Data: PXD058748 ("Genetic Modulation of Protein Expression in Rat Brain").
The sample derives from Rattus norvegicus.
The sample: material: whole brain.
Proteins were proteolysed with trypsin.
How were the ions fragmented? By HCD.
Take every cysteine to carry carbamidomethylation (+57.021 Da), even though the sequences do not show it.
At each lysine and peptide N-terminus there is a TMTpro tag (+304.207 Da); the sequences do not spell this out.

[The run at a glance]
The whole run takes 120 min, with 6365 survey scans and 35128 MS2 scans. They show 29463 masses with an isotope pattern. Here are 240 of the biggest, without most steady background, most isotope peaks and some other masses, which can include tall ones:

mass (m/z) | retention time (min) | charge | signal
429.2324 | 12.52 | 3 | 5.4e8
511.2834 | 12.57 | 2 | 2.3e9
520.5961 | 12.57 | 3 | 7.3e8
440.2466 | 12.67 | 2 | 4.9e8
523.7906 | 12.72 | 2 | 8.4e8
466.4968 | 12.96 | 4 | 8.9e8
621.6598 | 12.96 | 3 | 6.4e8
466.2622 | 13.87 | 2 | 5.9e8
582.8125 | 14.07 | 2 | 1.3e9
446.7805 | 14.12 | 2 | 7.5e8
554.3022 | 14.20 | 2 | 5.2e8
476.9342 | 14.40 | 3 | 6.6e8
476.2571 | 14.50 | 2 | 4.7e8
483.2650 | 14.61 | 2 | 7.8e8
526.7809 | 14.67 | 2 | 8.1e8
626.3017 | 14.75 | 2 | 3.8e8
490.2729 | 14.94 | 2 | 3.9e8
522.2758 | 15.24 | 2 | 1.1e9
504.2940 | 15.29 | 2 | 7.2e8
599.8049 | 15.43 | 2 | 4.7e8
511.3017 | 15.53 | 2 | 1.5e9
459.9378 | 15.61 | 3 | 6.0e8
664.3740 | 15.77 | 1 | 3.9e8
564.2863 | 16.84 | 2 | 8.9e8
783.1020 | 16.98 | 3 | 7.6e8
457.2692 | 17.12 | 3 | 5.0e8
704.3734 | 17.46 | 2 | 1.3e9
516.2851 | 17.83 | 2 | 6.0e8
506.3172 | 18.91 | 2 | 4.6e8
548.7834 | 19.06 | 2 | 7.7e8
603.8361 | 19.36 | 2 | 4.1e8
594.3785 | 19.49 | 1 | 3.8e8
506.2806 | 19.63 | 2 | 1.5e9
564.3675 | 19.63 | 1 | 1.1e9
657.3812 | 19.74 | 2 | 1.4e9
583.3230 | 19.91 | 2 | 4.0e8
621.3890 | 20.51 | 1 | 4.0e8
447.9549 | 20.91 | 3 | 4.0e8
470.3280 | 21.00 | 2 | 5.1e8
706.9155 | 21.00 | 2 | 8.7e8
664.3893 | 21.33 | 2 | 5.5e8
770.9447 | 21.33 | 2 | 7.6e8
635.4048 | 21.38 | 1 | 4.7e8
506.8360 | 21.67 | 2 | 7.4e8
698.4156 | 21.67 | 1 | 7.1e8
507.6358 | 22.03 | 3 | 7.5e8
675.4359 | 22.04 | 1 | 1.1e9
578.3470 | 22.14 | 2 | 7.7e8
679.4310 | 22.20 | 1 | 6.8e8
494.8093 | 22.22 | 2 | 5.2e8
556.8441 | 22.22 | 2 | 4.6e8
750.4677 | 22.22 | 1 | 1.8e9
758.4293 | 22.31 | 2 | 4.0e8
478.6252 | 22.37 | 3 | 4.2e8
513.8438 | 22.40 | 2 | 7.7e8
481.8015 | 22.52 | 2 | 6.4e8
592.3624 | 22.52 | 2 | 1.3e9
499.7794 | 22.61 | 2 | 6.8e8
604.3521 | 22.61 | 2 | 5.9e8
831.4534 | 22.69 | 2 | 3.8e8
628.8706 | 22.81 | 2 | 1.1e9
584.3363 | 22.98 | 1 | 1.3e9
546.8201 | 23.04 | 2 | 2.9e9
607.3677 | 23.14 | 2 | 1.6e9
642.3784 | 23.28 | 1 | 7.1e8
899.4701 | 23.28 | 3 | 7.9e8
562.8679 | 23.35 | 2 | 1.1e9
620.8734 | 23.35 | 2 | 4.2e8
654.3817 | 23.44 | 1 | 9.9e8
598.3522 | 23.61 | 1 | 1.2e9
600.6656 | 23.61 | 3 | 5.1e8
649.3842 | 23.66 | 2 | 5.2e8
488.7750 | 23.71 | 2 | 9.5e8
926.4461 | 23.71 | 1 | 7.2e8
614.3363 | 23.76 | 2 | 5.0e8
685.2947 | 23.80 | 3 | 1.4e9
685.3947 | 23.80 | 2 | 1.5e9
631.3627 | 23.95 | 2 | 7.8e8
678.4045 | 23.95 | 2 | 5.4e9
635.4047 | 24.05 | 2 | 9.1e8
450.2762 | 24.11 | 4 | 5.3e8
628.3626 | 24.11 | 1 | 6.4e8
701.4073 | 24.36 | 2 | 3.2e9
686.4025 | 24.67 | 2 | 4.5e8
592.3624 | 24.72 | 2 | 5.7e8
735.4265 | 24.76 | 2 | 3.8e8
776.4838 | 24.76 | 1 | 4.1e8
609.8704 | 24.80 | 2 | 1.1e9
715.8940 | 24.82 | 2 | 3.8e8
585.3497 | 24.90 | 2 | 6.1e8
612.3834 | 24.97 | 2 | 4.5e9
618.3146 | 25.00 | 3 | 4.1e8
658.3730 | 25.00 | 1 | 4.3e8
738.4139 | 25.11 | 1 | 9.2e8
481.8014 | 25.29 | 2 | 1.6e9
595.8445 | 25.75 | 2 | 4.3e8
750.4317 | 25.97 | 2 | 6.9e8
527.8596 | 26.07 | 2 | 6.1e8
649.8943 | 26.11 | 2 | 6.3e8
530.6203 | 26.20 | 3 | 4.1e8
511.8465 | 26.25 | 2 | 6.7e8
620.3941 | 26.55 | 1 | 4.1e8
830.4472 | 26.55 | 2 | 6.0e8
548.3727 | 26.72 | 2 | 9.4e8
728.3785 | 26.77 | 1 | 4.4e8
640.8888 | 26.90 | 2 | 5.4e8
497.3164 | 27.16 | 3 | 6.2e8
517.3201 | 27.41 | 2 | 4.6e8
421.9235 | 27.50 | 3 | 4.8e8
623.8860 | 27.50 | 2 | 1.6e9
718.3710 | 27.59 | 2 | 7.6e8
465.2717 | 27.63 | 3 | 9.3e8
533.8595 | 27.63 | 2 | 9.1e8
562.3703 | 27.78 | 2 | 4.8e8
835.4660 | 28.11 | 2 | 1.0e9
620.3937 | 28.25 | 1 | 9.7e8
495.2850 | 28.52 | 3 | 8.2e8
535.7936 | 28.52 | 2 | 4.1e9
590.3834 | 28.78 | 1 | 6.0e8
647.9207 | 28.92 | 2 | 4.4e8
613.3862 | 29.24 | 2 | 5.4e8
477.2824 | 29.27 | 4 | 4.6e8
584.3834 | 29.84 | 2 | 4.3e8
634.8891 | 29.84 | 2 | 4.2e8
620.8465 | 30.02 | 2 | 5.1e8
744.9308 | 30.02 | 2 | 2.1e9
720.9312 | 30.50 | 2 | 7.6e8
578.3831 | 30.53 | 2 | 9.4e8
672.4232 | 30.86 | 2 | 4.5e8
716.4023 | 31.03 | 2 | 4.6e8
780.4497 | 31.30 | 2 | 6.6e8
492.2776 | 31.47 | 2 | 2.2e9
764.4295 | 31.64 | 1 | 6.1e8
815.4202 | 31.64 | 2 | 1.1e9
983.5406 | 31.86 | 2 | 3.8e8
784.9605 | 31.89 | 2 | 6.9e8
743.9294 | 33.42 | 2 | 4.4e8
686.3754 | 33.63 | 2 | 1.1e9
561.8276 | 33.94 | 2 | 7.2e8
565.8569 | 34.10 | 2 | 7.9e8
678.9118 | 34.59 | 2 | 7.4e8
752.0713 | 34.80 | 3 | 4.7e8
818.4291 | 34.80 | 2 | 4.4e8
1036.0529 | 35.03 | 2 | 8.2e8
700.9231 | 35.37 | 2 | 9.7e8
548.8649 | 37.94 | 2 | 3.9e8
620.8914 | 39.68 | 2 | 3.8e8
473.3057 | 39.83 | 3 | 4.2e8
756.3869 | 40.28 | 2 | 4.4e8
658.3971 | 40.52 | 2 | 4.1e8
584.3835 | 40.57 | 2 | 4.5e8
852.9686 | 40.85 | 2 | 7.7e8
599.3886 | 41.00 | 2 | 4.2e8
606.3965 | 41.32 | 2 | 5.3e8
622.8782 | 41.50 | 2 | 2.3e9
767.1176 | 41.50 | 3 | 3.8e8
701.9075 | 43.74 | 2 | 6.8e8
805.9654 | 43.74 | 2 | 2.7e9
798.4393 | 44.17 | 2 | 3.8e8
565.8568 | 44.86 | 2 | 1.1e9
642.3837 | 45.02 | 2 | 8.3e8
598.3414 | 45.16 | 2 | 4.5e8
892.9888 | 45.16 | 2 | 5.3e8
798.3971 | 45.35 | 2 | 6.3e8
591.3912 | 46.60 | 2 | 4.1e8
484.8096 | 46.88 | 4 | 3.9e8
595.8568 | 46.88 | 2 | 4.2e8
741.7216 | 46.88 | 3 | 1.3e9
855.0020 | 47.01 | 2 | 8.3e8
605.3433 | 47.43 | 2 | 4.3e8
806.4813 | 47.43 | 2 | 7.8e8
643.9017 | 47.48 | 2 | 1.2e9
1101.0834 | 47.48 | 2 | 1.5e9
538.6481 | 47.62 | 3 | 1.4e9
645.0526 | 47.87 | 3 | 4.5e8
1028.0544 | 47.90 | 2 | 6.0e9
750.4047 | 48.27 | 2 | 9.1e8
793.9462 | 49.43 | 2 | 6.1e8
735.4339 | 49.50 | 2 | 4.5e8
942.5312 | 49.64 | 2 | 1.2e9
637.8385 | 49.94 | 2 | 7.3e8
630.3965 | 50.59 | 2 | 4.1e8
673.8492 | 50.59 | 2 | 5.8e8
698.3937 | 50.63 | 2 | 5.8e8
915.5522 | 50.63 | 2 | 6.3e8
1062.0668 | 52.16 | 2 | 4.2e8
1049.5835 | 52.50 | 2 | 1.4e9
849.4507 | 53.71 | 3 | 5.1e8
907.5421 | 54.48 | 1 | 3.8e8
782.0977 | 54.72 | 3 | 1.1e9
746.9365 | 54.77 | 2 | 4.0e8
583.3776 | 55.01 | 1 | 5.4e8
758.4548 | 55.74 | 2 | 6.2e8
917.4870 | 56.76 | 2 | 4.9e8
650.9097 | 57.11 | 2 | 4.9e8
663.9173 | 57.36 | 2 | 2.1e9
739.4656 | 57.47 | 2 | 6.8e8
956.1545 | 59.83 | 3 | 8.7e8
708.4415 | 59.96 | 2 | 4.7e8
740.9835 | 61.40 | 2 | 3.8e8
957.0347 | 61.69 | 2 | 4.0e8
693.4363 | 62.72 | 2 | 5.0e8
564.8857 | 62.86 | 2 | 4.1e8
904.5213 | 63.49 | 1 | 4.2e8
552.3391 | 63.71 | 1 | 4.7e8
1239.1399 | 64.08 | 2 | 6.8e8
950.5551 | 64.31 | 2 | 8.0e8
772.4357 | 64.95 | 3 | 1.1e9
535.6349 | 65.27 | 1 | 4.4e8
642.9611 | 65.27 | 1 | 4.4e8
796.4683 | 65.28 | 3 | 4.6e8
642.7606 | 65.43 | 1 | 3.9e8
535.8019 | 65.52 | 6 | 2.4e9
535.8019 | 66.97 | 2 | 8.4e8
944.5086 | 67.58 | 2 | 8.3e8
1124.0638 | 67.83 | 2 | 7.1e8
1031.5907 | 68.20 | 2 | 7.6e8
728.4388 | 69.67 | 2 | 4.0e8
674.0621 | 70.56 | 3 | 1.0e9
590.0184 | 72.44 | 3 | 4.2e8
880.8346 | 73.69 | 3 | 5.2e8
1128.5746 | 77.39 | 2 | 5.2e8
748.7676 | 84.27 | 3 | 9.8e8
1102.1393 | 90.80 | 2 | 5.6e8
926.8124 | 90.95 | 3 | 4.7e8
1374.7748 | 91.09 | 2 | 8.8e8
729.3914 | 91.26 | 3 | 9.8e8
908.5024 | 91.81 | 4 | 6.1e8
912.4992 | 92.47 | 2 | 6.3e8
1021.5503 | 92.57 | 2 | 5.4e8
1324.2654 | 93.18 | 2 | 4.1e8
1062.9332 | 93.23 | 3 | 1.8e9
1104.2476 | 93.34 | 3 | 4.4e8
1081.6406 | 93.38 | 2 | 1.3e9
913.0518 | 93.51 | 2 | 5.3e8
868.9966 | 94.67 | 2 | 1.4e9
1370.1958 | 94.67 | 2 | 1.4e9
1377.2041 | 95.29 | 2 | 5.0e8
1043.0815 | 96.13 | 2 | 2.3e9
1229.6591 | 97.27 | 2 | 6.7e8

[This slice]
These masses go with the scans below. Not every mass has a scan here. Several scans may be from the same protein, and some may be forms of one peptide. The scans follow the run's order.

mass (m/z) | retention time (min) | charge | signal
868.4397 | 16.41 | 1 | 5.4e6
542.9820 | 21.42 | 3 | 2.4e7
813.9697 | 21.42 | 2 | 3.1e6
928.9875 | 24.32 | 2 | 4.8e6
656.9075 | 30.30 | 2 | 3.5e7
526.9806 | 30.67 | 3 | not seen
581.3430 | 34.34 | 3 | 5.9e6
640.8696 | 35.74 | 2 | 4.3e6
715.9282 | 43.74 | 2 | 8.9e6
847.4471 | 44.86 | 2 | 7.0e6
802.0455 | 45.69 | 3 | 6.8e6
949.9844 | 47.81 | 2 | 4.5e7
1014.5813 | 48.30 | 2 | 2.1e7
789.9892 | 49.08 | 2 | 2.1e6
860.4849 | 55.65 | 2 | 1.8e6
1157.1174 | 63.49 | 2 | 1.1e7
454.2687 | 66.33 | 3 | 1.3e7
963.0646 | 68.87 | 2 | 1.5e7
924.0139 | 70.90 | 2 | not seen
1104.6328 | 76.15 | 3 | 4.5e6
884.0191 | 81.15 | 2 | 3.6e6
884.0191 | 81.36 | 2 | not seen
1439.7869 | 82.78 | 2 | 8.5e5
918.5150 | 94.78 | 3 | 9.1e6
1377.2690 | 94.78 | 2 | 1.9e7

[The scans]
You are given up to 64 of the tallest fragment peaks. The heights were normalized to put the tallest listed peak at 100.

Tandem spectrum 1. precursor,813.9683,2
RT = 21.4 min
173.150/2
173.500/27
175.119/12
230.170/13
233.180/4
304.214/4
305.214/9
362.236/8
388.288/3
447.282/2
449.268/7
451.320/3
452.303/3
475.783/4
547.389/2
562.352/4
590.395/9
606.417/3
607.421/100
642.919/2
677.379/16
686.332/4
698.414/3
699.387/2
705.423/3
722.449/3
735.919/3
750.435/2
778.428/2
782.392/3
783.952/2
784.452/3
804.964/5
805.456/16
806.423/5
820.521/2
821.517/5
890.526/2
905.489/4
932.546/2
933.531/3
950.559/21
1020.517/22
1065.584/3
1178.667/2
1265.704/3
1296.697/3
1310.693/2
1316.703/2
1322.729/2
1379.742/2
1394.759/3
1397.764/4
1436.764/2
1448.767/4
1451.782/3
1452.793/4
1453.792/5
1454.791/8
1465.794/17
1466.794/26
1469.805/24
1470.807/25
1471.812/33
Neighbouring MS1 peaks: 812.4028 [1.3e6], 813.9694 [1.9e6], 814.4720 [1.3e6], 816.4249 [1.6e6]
What it could be:
- GSIDEVDKR: 0.99
Annotated peaks: 607.421 = y2, 1020.517 = b7, 950.559 = y5, 677.379 = b4, 805.456 = parent-NH3++, 175.119 = y1, 590.395 = y2-NH3, 305.214 = tag ion, 362.236 = b1, 449.268 = b2, 821.517 = y4, 806.423 = b5, 804.964 = parent-H2O++, 562.352 = b3, 905.489 = b6, 475.783 = y5++, 722.449 = y3, 1265.704 = y8, 705.423 = y3-NH3, 1065.584 = y6, 933.531 = y5-NH3, 1178.667 = y7, 932.546 = y5-H2O, 778.428 = a5

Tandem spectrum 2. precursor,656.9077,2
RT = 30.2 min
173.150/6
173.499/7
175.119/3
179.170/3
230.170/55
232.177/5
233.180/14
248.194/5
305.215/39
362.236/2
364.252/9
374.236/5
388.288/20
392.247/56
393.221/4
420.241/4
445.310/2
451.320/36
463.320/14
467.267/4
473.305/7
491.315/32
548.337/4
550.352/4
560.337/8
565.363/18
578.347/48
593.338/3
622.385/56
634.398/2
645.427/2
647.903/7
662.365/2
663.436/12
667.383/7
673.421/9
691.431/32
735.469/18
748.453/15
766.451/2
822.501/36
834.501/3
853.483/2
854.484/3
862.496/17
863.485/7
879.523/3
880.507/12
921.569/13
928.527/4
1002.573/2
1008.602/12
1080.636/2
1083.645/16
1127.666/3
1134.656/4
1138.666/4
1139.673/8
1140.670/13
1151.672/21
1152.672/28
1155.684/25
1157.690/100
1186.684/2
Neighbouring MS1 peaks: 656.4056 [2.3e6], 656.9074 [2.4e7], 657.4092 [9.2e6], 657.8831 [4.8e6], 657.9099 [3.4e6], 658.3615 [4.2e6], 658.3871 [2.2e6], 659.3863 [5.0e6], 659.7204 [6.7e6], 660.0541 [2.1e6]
What it could be:
- SVSLGNK: 0.95
Annotated peaks: 392.247 = b1, 622.385 = y3, 578.347 = b3, 305.215 = tag ion, 451.320 = y1, 822.501 = y5, 491.315 = b2, 691.431 = b4, 735.469 = y4, 565.363 = y2, 862.496 = b6, 748.453 = b5, 463.320 = a2, 921.569 = y6, 663.436 = a4, 673.421 = b4-H2O, 364.252 = a1, 560.337 = b3-H2O, 473.305 = b2-H2O, 647.903 = parent-H2O++, 550.352 = a3, 548.337 = y2-NH3, 834.501 = a6

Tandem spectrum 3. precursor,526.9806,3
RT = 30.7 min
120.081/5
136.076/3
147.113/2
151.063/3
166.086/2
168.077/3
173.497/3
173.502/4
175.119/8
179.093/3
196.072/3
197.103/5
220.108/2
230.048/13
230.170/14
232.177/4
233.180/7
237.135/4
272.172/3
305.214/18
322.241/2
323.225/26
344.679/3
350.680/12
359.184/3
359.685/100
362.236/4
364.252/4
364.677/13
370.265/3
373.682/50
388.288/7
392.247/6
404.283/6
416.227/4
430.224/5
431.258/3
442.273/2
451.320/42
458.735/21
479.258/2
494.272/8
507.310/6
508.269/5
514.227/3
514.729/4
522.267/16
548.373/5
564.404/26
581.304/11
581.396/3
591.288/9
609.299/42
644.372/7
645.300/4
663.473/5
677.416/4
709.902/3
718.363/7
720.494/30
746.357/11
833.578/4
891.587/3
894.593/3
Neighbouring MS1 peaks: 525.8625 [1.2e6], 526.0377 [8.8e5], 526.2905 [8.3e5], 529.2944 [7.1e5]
What it could be:
- GCSHIGVLK: 0.99
Annotated peaks: 373.682 = b4++, 451.320 = y1, 609.299 = b3, 720.494 = y4, 564.404 = y2, 458.735 = b6++, 305.214 = tag ion, 522.267 = b2, 364.677 = b4-H2O++, 581.304 = a3, 746.357 = b4, 591.288 = b3-H2O, 494.272 = a2, 718.363 = a4, 430.224 = b5++, 663.473 = y3, 508.269 = b7++, 362.236 = b1, 833.578 = y5

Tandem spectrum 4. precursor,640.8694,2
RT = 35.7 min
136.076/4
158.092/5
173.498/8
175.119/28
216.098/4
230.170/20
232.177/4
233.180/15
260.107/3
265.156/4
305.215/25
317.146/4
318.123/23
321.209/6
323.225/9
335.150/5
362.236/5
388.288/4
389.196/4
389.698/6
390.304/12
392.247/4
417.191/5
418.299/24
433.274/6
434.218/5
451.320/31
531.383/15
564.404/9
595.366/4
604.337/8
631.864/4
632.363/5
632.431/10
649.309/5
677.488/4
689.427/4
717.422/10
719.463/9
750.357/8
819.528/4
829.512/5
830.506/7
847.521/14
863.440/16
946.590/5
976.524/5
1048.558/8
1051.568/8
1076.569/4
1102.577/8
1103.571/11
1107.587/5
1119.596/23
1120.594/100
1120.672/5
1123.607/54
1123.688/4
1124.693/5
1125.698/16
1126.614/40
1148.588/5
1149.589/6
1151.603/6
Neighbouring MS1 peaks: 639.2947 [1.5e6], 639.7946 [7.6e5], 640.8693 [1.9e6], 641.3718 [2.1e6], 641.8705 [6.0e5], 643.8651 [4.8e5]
What it could be:
- LLTSQVCR: 0.99
Annotated peaks: 175.119 = y1, 305.215 = tag ion, 418.299 = b1, 318.123 = y2-NH3, 863.440 = y7, 531.383 = b2, 847.521 = b5, 390.304 = a1, 632.431 = b3, 719.463 = b4, 750.357 = y6, 649.309 = y5, 829.512 = b5-H2O, 434.218 = y3, 417.191 = y3-NH3, 335.150 = y2, 632.363 = parent-H2O++ M+1, 946.590 = b6, 158.092 = y1-NH3, 631.864 = parent-H2O++, 317.146 = internal TSQ, 819.528 = a5

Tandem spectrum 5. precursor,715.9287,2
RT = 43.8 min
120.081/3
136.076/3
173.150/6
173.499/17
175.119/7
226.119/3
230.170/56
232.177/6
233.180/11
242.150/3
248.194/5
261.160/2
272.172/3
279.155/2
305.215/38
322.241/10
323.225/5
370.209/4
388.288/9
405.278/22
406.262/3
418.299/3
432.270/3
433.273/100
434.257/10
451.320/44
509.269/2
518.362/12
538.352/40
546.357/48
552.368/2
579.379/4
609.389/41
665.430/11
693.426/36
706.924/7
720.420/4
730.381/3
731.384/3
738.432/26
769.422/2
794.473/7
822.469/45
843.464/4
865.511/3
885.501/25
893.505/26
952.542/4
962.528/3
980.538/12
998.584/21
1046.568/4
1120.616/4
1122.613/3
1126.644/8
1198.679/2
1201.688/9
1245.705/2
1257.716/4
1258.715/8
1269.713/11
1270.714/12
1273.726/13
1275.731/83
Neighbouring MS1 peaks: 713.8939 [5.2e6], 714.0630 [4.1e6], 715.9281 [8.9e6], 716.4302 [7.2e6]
What it could be:
- QLFEASK: 0.99
Annotated peaks: 433.273 = b1, 546.357 = b2, 822.469 = b4, 451.320 = y1, 609.389 = y3, 538.352 = y2, 305.215 = tag ion, 693.426 = b3, 893.505 = b5, 738.432 = y4, 885.501 = y5, 405.278 = a1, 998.584 = y6, 518.362 = a2, 980.538 = b6, 665.430 = a3, 794.473 = a4, 706.924 = parent-H2O++, 720.420 = y4-H2O, 952.542 = a6, 865.511 = a5, 120.081 = immonium F, 962.528 = b6-H2O, 261.160 = internal LF

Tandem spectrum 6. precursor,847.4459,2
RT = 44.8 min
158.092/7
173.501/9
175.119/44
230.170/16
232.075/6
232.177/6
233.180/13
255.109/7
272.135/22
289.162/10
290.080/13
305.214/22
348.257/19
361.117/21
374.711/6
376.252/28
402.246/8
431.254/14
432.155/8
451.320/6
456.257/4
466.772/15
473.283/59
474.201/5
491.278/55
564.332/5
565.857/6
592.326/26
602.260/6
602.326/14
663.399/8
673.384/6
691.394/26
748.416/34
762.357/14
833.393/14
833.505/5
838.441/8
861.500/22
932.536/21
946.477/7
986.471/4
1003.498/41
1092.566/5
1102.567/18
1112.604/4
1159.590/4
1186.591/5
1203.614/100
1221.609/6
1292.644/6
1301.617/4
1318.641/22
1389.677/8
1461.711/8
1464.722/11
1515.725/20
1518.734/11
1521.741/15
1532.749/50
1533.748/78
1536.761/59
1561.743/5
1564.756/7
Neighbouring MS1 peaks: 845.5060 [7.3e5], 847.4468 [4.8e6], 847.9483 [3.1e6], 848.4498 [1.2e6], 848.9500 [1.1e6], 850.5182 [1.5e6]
What it could be:
- ADTVGLACEAINR: 0.99
Annotated peaks: 1203.614 = y11, 473.283 = y4, 491.278 = b2, 175.119 = y1, 1003.498 = y9, 748.416 = b5, 376.252 = b1, 592.326 = b3, 691.394 = b4, 861.500 = b6, 1318.641 = y12, 272.135 = y2-NH3, 305.214 = tag ion, 932.536 = b7, 361.117 = internal ACE, 348.257 = a1, 1102.567 = y10, 762.357 = y6, 833.393 = y7, 602.326 = y5, 290.080 = internal CE, 289.162 = y2, 838.441 = parent-H2O++, 402.246 = y3, 432.155 = internal ACEA, 663.399 = a4, 946.477 = y8, 158.092 = y1-NH3, 232.075 = internal AC, 673.384 = b4-H2O, 1292.644 = b10, 1221.609 = b9, 833.505 = a6, 564.332 = a3, 1186.591 = y11-NH3, 474.201 = internal LACE, 1092.566 = b8, 1301.617 = y12-NH3, 986.471 = y9-NH3, 456.257 = y4-NH3

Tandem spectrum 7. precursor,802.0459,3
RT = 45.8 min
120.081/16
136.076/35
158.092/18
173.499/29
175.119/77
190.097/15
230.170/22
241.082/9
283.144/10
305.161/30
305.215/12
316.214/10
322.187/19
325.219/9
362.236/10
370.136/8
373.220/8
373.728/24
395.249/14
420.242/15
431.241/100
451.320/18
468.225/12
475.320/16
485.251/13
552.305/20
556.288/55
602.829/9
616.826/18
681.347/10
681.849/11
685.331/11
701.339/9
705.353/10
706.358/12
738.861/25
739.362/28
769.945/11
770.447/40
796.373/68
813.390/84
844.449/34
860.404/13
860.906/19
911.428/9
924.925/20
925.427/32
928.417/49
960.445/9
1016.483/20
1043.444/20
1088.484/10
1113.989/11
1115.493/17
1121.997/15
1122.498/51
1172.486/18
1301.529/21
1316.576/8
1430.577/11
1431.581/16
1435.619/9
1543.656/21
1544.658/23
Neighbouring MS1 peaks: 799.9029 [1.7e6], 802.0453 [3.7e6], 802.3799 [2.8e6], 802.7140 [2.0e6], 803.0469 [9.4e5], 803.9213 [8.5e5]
What it could be:
- GIRDDIEEEDDQEAYFR: 0.99
Annotated peaks: 431.241 = b5++, 813.390 = y6, 175.119 = y1, 796.373 = b11++, 556.288 = y4, 928.417 = y7, 136.076 = immonium Y, 844.449 = b5-NH3, 925.427 = b13++ M+1, 305.161 = y2-NH3, 739.362 = b10++ M+1, 738.861 = b10++, 373.728 = b4++, 1544.658 = y12 M+1, 1301.529 = y10, 1543.656 = y12, 924.925 = b13++, 1043.444 = y8, 552.305 = b7++, 860.906 = b12++ M+1, 322.187 = y2, 158.092 = y1-NH3, 616.826 = b8++, 1172.486 = y9, 1431.581 = y11 M+1, 120.081 = immonium F, 475.320 = b2, 485.251 = y3, 860.404 = b12++, 468.225 = y3-NH3, 305.215 = tag ion, 1430.577 = y11, 681.849 = b9++ M+1, 685.331 = y5, 681.347 = b9++, 316.214 = b3++, 362.236 = b1, 960.445 = b14++

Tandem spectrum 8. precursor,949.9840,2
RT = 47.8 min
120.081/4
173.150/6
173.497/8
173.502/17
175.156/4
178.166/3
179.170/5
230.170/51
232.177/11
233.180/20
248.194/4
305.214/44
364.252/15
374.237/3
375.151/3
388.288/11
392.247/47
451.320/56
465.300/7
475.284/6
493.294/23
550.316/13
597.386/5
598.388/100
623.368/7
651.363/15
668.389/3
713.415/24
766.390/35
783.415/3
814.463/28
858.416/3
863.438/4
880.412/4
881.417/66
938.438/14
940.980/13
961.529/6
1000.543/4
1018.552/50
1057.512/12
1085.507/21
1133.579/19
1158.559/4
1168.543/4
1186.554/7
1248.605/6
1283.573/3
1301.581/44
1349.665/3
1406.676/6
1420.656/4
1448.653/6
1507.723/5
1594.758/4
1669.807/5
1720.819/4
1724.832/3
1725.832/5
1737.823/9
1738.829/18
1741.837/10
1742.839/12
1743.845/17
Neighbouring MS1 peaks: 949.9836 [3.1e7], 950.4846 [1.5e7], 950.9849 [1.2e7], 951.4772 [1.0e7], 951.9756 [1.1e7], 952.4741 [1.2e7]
What it could be:
- STGTDDGFTDFK: 0.99
Annotated peaks: 598.388 = y2, 881.417 = b6, 451.320 = y1, 1018.552 = y6, 392.247 = b1, 305.214 = tag ion, 1301.581 = b10, 766.390 = b5, 814.463 = y4, 713.415 = y3, 493.294 = b2, 1085.507 = b8, 1133.579 = y7, 364.252 = a1, 651.363 = b4, 938.438 = b7, 940.980 = parent-H2O++, 550.316 = b3, 1057.512 = a8, 1186.554 = b9, 465.300 = a2, 623.368 = a4, 1448.653 = b11, 475.284 = b2-H2O, 961.529 = y5, 1406.676 = y10, 1248.605 = y8, 1507.723 = y11, 1000.543 = y6-H2O, 120.081 = immonium F, 1420.656 = a11, 1158.559 = a9, 1168.543 = b9-H2O, 1283.573 = b10-H2O, 375.151 = internal TGTD, 1349.665 = y9

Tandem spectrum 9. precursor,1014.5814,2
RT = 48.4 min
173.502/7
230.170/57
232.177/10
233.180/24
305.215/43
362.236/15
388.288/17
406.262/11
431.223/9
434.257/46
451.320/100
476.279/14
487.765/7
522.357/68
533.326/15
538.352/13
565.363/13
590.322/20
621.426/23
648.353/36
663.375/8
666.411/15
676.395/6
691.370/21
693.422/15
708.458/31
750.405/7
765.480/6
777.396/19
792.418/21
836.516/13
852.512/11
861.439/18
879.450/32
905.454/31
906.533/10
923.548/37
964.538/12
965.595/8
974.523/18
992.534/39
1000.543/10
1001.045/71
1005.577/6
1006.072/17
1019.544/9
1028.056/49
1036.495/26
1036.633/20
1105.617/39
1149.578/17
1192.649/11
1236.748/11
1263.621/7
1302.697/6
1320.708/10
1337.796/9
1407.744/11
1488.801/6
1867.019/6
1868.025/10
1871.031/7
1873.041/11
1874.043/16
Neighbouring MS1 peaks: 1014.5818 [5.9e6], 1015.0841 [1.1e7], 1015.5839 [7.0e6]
What it could be:
- GNNTTSLLSQSVAK: 0.99
Annotated peaks: 451.320 = y1, 522.357 = y2, 305.215 = tag ion, 992.534 = b7, 1105.617 = b8, 923.548 = y6, 879.450 = b6, 708.458 = y4, 621.426 = y3, 792.418 = b5, 691.370 = b4, 590.322 = b3, 1036.633 = y7, 974.523 = b7-H2O, 861.439 = b6-H2O, 1006.072 = parent-NH3++, 362.236 = b1, 476.279 = b2, 836.516 = y5, 964.538 = a7, 1192.649 = b9, 1236.748 = y9, 1407.744 = b11, 1320.708 = b10, 1337.796 = y10, 663.375 = a4, 1005.577 = parent-H2O++, 1488.801 = b12-H2O, 1302.697 = b10-H2O

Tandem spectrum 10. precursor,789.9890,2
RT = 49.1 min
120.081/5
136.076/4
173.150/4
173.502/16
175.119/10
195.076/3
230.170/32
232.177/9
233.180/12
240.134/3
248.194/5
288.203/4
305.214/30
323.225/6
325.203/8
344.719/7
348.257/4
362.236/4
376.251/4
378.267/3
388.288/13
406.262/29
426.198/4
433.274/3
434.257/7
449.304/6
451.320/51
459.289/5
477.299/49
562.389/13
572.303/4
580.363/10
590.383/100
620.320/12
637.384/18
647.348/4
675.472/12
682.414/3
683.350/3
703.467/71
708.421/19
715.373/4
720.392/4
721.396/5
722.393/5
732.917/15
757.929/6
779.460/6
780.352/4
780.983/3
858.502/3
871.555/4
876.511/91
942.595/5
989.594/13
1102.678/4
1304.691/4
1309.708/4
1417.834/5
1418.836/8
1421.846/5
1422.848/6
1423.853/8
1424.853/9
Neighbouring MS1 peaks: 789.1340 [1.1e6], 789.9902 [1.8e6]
What it could be:
- TALLPAAGEK: 0.99
Annotated peaks: 590.383 = b3, 876.511 = y6, 703.467 = b4, 451.320 = y1, 477.299 = b2, 305.214 = tag ion, 406.262 = b1, 708.421 = y4, 637.384 = y3, 562.389 = a3, 989.594 = y7, 675.472 = a4, 580.363 = y2, 449.304 = a2, 779.460 = y5, 942.595 = b7, 459.289 = b2-H2O, 1102.678 = y8, 426.198 = internal PAAGE, 871.555 = b6, 240.134 = internal PAA, 780.983 = parent-H2O++, 378.267 = a1, 858.502 = y6-H2O

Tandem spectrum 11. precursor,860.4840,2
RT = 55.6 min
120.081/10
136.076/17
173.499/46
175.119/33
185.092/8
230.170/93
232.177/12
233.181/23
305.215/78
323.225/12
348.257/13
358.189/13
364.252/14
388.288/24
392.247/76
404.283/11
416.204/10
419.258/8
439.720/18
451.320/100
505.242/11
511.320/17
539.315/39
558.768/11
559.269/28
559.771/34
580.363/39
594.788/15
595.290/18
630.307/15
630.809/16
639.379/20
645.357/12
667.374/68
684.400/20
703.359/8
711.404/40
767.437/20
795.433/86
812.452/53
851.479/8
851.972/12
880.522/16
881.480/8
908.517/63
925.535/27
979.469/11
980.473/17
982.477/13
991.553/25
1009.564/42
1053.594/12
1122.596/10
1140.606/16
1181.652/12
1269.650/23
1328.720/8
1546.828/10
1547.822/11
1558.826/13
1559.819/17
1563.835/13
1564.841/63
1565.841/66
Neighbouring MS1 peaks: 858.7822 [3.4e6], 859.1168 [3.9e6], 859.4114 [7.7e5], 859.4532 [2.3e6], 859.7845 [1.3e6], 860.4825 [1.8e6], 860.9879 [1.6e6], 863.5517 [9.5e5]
What it could be:
- SFQQLTMEK: 0.99
Annotated peaks: 451.320 = y1, 795.433 = b4, 305.215 = tag ion, 392.247 = b1, 667.374 = b3, 908.517 = b5, 812.452 = y4, 1009.564 = b6, 711.404 = y3, 580.363 = y2, 539.315 = b2, 925.535 = y5, 991.553 = b6-H2O, 1269.650 = b8, 767.437 = a4, 639.379 = a3, 511.320 = a2, 1140.606 = b7, 880.522 = a5, 364.252 = a1, 851.972 = parent-NH3++, 1181.652 = y7, 1053.594 = y6, 120.081 = immonium F, 1122.596 = b7-H2O, 851.479 = parent-H2O++, 1328.720 = y8

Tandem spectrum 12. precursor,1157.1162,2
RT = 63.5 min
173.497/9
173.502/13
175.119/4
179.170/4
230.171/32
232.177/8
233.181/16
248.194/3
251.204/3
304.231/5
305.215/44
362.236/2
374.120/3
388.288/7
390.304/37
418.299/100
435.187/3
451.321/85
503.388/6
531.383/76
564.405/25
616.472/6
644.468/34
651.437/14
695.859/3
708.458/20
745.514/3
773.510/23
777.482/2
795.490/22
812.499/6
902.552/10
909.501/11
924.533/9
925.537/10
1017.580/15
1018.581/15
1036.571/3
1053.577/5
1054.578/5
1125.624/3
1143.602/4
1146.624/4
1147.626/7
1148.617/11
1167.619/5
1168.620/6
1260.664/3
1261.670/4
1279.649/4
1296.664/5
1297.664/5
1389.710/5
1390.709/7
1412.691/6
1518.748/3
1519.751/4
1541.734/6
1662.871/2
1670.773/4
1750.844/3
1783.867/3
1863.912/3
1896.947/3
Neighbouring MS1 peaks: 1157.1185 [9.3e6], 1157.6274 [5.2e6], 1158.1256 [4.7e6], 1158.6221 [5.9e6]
What it could be:
- LLLEEDENEESGSIK: 0.99
Annotated peaks: 418.299 = b1, 451.321 = y1, 531.383 = b2, 305.215 = tag ion, 390.304 = a1, 644.468 = b3, 564.405 = y2, 773.510 = b4, 795.490 = y5, 708.458 = y4, 1018.581 = b6 M+1, 1017.580 = b6, 651.437 = y3, 1148.617 = parent-NH3++, 902.552 = b5, 925.537 = y6 M+1, 924.533 = y6, 1390.709 = b9 M+1, 1168.620 = y8 M+1, 503.388 = a2, 616.472 = a3, 1167.619 = y8, 1054.578 = y7 M+1, 1297.664 = y9 M+1, 1389.710 = b9, 1296.664 = y9, 1053.577 = y7, 1261.670 = b8 M+1, 1146.624 = b7, 1519.751 = b10 M+1, 1260.664 = b8, 745.514 = a4, 1518.748 = b10, 374.120 = internal EED, 777.482 = y5-H2O

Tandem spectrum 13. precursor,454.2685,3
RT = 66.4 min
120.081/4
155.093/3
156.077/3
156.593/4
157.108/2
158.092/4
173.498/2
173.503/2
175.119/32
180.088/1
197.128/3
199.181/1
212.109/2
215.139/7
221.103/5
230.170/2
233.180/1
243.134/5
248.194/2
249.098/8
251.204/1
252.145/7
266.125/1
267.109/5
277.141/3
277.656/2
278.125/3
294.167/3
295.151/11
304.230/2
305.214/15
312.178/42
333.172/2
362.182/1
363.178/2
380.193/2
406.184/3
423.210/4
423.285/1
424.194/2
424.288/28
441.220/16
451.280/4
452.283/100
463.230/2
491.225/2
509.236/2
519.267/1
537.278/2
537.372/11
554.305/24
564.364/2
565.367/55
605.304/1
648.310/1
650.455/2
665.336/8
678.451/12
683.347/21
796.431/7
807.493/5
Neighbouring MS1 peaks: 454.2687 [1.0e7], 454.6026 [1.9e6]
What it could be:
- FLLELEHR: 0.99
Annotated peaks: 452.283 = b1, 565.367 = b2, 312.178 = y2, 175.119 = y1, 424.288 = a1, 554.305 = y4, 683.347 = y5, 441.220 = y3, 305.214 = tag ion, 678.451 = b3, 537.372 = a2, 295.151 = y2-NH3, 249.098 = internal EH-H2O, 665.336 = y5-H2O, 215.139 = internal LE-CO, 796.431 = y6, 267.109 = internal EH, 807.493 = b4, 243.134 = internal LE, 158.092 = y1-NH3, 120.081 = immonium F, 156.593 = y2++, 423.210 = y3-H2O, 294.167 = y2-H2O, 333.172 = y5-H2O++, 212.109 = y3-H2O++, 650.455 = a3, 537.278 = y4-NH3, 424.194 = y3-NH3, 157.108 = y1-H2O, 509.236 = internal ELEH, 380.193 = internal LEH, 277.656 = y4++, 362.182 = internal LEH-H2O

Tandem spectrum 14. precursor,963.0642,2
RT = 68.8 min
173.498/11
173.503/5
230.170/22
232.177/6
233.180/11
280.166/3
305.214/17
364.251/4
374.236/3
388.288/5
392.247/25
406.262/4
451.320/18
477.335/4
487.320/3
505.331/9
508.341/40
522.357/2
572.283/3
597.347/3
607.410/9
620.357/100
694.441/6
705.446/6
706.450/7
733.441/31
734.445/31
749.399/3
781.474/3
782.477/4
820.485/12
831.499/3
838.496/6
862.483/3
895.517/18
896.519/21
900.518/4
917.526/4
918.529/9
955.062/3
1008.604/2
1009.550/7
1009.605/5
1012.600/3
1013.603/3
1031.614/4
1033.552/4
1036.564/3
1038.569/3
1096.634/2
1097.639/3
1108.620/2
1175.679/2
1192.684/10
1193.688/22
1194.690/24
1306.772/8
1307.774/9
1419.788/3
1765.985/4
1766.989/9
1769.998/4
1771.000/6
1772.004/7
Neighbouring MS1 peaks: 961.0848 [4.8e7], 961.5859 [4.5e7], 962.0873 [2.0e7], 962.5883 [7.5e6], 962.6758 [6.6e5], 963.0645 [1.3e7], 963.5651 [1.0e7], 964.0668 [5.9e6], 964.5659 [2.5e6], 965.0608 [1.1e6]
What it could be:
- SLDLPSIGGSSVGK: 0.99
Annotated peaks: 620.357 = b3, 508.341 = y2, 733.441 = b4, 392.247 = b1, 451.320 = y1, 895.517 = y7, 305.214 = tag ion, 820.485 = y6-H2O, 1192.684 = y10, 607.410 = y3, 505.331 = b2, 705.446 = a4, 694.441 = y4, 838.496 = y6, 364.251 = a1, 477.335 = a2, 917.526 = b6, 1013.603 = b7-H2O M+1, 781.474 = y5, 487.320 = b2-H2O, 1012.600 = b7-H2O, 1008.604 = y8

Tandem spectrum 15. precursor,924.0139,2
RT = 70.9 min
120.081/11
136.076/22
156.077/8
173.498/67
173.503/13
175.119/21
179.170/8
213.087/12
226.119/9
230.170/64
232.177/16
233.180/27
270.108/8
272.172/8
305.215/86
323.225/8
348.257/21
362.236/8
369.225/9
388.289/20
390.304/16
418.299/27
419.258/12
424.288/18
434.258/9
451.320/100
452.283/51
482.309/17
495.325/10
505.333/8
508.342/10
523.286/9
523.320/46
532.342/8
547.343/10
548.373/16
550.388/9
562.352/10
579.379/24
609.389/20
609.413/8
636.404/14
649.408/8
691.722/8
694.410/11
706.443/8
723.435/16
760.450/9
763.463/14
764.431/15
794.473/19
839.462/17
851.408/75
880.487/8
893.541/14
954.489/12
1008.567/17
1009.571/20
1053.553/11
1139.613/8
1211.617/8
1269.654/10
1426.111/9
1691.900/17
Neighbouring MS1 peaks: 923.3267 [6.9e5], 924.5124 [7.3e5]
What it could be:
- FALSAVDMEQK: 0.99
Annotated peaks: 451.320 = y1, 305.215 = tag ion, 452.283 = b1, 523.320 = b2, 579.379 = y2, 1009.571 = b7 M+1, 794.473 = b5, 424.288 = a1, 839.462 = y4, 1008.567 = b7, 723.435 = b4, 636.404 = b3, 893.541 = b6, 954.489 = y5, 120.081 = immonium F, 1053.553 = y6, 495.325 = a2, 562.352 = y2-NH3, 1211.617 = y8, 1139.613 = b8

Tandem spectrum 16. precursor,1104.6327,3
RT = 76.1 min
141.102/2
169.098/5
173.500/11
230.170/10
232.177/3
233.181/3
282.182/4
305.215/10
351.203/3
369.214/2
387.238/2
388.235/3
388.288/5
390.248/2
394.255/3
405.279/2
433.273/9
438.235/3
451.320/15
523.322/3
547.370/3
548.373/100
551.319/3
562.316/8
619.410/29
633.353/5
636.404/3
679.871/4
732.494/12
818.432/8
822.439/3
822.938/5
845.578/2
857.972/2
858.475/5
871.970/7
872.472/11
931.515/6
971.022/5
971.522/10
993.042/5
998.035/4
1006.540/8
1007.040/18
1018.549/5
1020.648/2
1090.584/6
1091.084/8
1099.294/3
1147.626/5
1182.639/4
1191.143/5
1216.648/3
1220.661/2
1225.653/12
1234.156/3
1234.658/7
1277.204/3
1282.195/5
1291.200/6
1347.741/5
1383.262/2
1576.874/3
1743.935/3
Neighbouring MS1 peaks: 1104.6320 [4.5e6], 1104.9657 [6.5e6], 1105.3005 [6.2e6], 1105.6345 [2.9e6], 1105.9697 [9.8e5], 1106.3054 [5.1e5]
What it could be:
- QEAGQISPSRPTSVPTAPALSSIIAPK: 0.99
Annotated peaks: 548.373 = y2, 619.410 = y3, 1007.040 = b17++ M+1, 451.320 = y1, 732.494 = y4, 1225.653 = b22-NH3++, 872.472 = b14++ M+1, 971.522 = b16++ M+1, 305.215 = tag ion, 433.273 = b1, 562.316 = b2, 1091.084 = b19++ M+1, 818.432 = b5, 1006.540 = b17++, 871.970 = b14++, 1234.658 = b22++ M+1, 931.515 = b6, 1090.584 = b19++, 1282.195 = b23-NH3++, 971.022 = b16++, 633.353 = b3, 1018.549 = b7, 822.938 = b13++ M+1, 169.098 = internal AP, 282.182 = internal PAL, 679.871 = b10++, 998.035 = b17-NH3++, 1234.156 = b22++, 551.319 = internal PTAPAL, 438.235 = internal PTAPA, 822.439 = b13++, 369.214 = internal VPTA, 405.279 = a1, 141.102 = internal AP-CO, 845.578 = y5

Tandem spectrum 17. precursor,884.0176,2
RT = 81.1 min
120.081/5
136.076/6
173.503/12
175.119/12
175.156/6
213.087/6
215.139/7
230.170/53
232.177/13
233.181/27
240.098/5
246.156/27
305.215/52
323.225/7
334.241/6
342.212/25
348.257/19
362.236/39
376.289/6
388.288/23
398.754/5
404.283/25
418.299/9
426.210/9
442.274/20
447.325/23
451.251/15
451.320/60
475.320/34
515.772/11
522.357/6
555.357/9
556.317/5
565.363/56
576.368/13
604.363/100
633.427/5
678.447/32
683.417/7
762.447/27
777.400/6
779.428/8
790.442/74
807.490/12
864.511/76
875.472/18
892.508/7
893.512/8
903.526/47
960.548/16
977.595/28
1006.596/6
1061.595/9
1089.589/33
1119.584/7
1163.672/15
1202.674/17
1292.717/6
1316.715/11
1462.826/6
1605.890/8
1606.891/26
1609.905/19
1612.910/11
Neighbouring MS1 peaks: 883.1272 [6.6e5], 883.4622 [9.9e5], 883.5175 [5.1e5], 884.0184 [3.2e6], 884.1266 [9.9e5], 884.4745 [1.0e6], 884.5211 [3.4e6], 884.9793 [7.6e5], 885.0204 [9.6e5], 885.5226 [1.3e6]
What it could be:
- GLEWIGEINK: 0.99
Annotated peaks: 604.363 = b3, 864.511 = y5, 790.442 = b4, 451.320 = y1, 565.363 = y2, 305.215 = tag ion, 903.526 = b5, 362.236 = b1, 475.320 = b2, 1089.589 = b7, 678.447 = y3, 977.595 = y6, 762.447 = a4, 447.325 = a2, 1202.674 = b8, 960.548 = b6, 1163.672 = y7, 576.368 = a3, 807.490 = y4, 1316.715 = b9, 1061.595 = a7, 334.241 = a1, 1292.717 = y8

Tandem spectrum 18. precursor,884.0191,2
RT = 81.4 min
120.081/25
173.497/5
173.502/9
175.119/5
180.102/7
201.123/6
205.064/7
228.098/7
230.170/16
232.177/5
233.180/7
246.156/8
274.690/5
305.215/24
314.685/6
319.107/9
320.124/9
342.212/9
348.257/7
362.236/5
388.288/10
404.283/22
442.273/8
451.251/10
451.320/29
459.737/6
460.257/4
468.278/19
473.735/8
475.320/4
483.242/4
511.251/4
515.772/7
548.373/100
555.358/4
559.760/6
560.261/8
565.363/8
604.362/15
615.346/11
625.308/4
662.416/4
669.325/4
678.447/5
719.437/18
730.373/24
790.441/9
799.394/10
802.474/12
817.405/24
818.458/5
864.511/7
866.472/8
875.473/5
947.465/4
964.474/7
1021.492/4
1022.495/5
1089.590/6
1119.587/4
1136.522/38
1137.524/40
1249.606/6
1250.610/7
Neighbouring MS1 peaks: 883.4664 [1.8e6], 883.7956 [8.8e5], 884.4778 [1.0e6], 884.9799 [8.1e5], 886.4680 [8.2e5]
The same precursor as scan 17 and at about the same time. The peaks in common include that scan's b2, b3, b4, b7, y1, y2, y3 and y5.
What it could be:
- GLEWIGEINK: 0.90
Annotated peaks: 451.320 = y1, 305.215 = tag ion, 604.362 = b3, 790.441 = b4, 565.363 = y2, 864.511 = y5, 1089.590 = b7, 678.447 = y3, 362.236 = b1, 475.320 = b2

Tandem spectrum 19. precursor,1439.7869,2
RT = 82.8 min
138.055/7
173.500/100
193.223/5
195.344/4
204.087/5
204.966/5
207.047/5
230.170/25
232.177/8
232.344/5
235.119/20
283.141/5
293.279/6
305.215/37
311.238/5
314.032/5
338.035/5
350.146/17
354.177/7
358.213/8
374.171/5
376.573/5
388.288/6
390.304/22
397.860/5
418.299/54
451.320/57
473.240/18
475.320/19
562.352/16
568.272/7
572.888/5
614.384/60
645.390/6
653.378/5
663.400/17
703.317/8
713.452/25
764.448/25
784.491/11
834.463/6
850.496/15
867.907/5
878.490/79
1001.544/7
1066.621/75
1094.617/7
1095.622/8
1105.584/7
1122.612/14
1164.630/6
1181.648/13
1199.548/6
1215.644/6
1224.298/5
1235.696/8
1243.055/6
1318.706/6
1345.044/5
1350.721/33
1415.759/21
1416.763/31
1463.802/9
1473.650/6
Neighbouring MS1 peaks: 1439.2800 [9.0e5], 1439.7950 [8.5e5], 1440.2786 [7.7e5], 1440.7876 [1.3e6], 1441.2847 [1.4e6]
What it could be:
- IGSTTNPFLDIPHDPNAAVYK: 0.99
Annotated peaks: 878.490 = b6, 1066.621 = y7, 614.384 = y2, 451.320 = y1, 418.299 = b1, 305.215 = tag ion, 1350.721 = b10, 1416.763 = y10 M+1, 764.448 = b5, 713.452 = y3, 390.304 = a1, 1415.759 = y10, 235.119 = internal PH, 475.320 = b2, 473.240 = internal PFLD, 350.146 = internal PHD, 663.400 = b4, 562.352 = b3, 850.496 = a6, 1122.612 = b8, 1181.648 = y8, 784.491 = y4, 1463.802 = b11, 1235.696 = b9, 1095.622 = a8 M+1, 358.213 = internal PFL, 354.177 = internal PNAA, 1105.584 = b8-NH3, 1094.617 = a8, 645.390 = b4-H2O, 1318.706 = y9, 1164.630 = y8-NH3, 283.141 = internal PNA

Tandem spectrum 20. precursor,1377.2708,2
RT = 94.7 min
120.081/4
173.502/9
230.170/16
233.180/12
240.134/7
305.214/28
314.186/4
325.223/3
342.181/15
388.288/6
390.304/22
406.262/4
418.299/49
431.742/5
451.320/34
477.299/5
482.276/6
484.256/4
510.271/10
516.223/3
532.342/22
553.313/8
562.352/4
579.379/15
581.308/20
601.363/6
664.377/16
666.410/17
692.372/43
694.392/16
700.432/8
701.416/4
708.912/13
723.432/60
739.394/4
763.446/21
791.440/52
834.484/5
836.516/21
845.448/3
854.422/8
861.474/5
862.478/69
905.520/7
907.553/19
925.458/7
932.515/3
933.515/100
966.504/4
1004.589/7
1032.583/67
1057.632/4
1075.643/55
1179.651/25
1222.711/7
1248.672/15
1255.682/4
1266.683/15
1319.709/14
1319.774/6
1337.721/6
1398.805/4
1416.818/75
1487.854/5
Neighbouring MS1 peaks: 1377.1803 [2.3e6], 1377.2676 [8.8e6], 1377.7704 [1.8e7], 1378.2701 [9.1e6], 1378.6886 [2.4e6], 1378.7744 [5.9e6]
What it could be:
- INCVAAVFSAPPFPAAIGSQK: 0.99
Annotated peaks: 933.515 = b6, 1416.818 = y11, 862.478 = b5, 1032.583 = b7, 723.432 = y4, 1075.643 = y8, 791.440 = b4, 418.299 = b1, 692.372 = b3, 451.320 = y1, 305.214 = tag ion, 1179.651 = b8, 532.342 = b2, 390.304 = a1, 836.516 = y5, 763.446 = a4, 581.308 = internal PPFPAA, 907.553 = y6, 666.410 = y3, 664.377 = a3, 342.181 = internal PPF, 579.379 = y2, 1266.683 = b9, 1248.672 = b9-H2O, 1319.709 = b10-H2O, 708.912 = y11++, 510.271 = internal PPFPA, 240.134 = internal PAA, 1222.711 = y9, 905.520 = a6, 1004.589 = a7, 1337.721 = b10, 1319.774 = y10, 1487.854 = y12, 834.484 = a5, 861.474 = y14++, 562.352 = y2-NH3, 1057.632 = y8-H2O, 120.081 = immonium F, 1398.805 = y11-H2O, 484.256 = internal PFPAA, 845.448 = b5-NH3

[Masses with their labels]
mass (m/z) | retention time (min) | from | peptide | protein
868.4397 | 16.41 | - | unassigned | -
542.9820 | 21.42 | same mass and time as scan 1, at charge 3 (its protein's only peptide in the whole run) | GSIDEVDKR | Psmd13 (rests on one peptide)
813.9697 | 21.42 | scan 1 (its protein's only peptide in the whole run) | GSIDEVDKR | Psmd13 (rests on one peptide)
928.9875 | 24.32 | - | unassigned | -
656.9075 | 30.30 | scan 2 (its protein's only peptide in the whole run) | SVSLGNK | Sord (rests on one peptide)
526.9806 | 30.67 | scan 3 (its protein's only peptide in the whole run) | GCSHIGVLK | Pnpla6 (rests on one peptide)
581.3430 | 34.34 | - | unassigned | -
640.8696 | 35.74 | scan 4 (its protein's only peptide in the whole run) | LLTSQVCR | F12 (rests on one peptide)
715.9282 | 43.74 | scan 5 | QLFEASK | Sptbn4
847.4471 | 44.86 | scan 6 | ADTVGLACEAINR | Dnajc13
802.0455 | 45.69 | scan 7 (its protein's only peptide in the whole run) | GIRDDIEEEDDQEAYFR | Ddx42 (rests on one peptide)
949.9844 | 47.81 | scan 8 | STGTDDGFTDFK | Synrg
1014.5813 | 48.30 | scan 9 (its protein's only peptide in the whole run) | GNNTTSLLSQSVAK | Uqcrc2 (rests on one peptide)
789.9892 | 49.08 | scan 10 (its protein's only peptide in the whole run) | TALLPAAGEK | Ids (rests on one peptide)
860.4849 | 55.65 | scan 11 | SFQQLTMEK | Tacc1
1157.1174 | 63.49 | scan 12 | LLLEEDENEESGSIK | Dnajc13
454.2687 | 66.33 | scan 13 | FLLELEHR | Ngef
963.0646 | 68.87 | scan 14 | SLDLPSIGGSSVGK | Synrg
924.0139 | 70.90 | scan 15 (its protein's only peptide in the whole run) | FALSAVDMEQK | Gls2 (rests on one peptide)
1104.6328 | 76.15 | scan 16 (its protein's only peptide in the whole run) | QEAGQISPSRPTSVPTAPALSSIIAPK | Tom1l1 (rests on one peptide)
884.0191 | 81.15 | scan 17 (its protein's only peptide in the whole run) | GLEWIGEINK | Ig-like domain-containing protein (A0ABK0M4I6) (rests on one peptide)
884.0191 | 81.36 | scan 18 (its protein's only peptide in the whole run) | GLEWIGEINK | Ig-like domain-containing protein (A0ABK0M4I6) (rests on one peptide)
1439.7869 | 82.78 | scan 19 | IGSTTNPFLDIPHDPNAAVYK | Psd3
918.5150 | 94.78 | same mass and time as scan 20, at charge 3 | INCVAAVFSAPPFPAAIGSQK | Psd3
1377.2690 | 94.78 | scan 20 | INCVAAVFSAPPFPAAIGSQK | Psd3

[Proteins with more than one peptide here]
- Scans 6 and 12: 2 peptides of DnaJ heat shock protein family (Hsp40) member C13 (Dnajc13, A0A8I6AFJ7). These scans cover residues 842-856 and 2111-2123 of its 2251 residues.
- Scans 8 and 14: 2 peptides of Synergin gamma (Synrg, Q9JKC9). These scans cover residues 659-670 and 904-917 of its 1329 residues.
- Scans 19 and 20: 2 peptides of Pleckstrin and Sec7 domain containing 3 (Psd3, A0A8I5Y8H6). These scans cover residues 1016-1036 and 1141-1161 of its 1296 residues.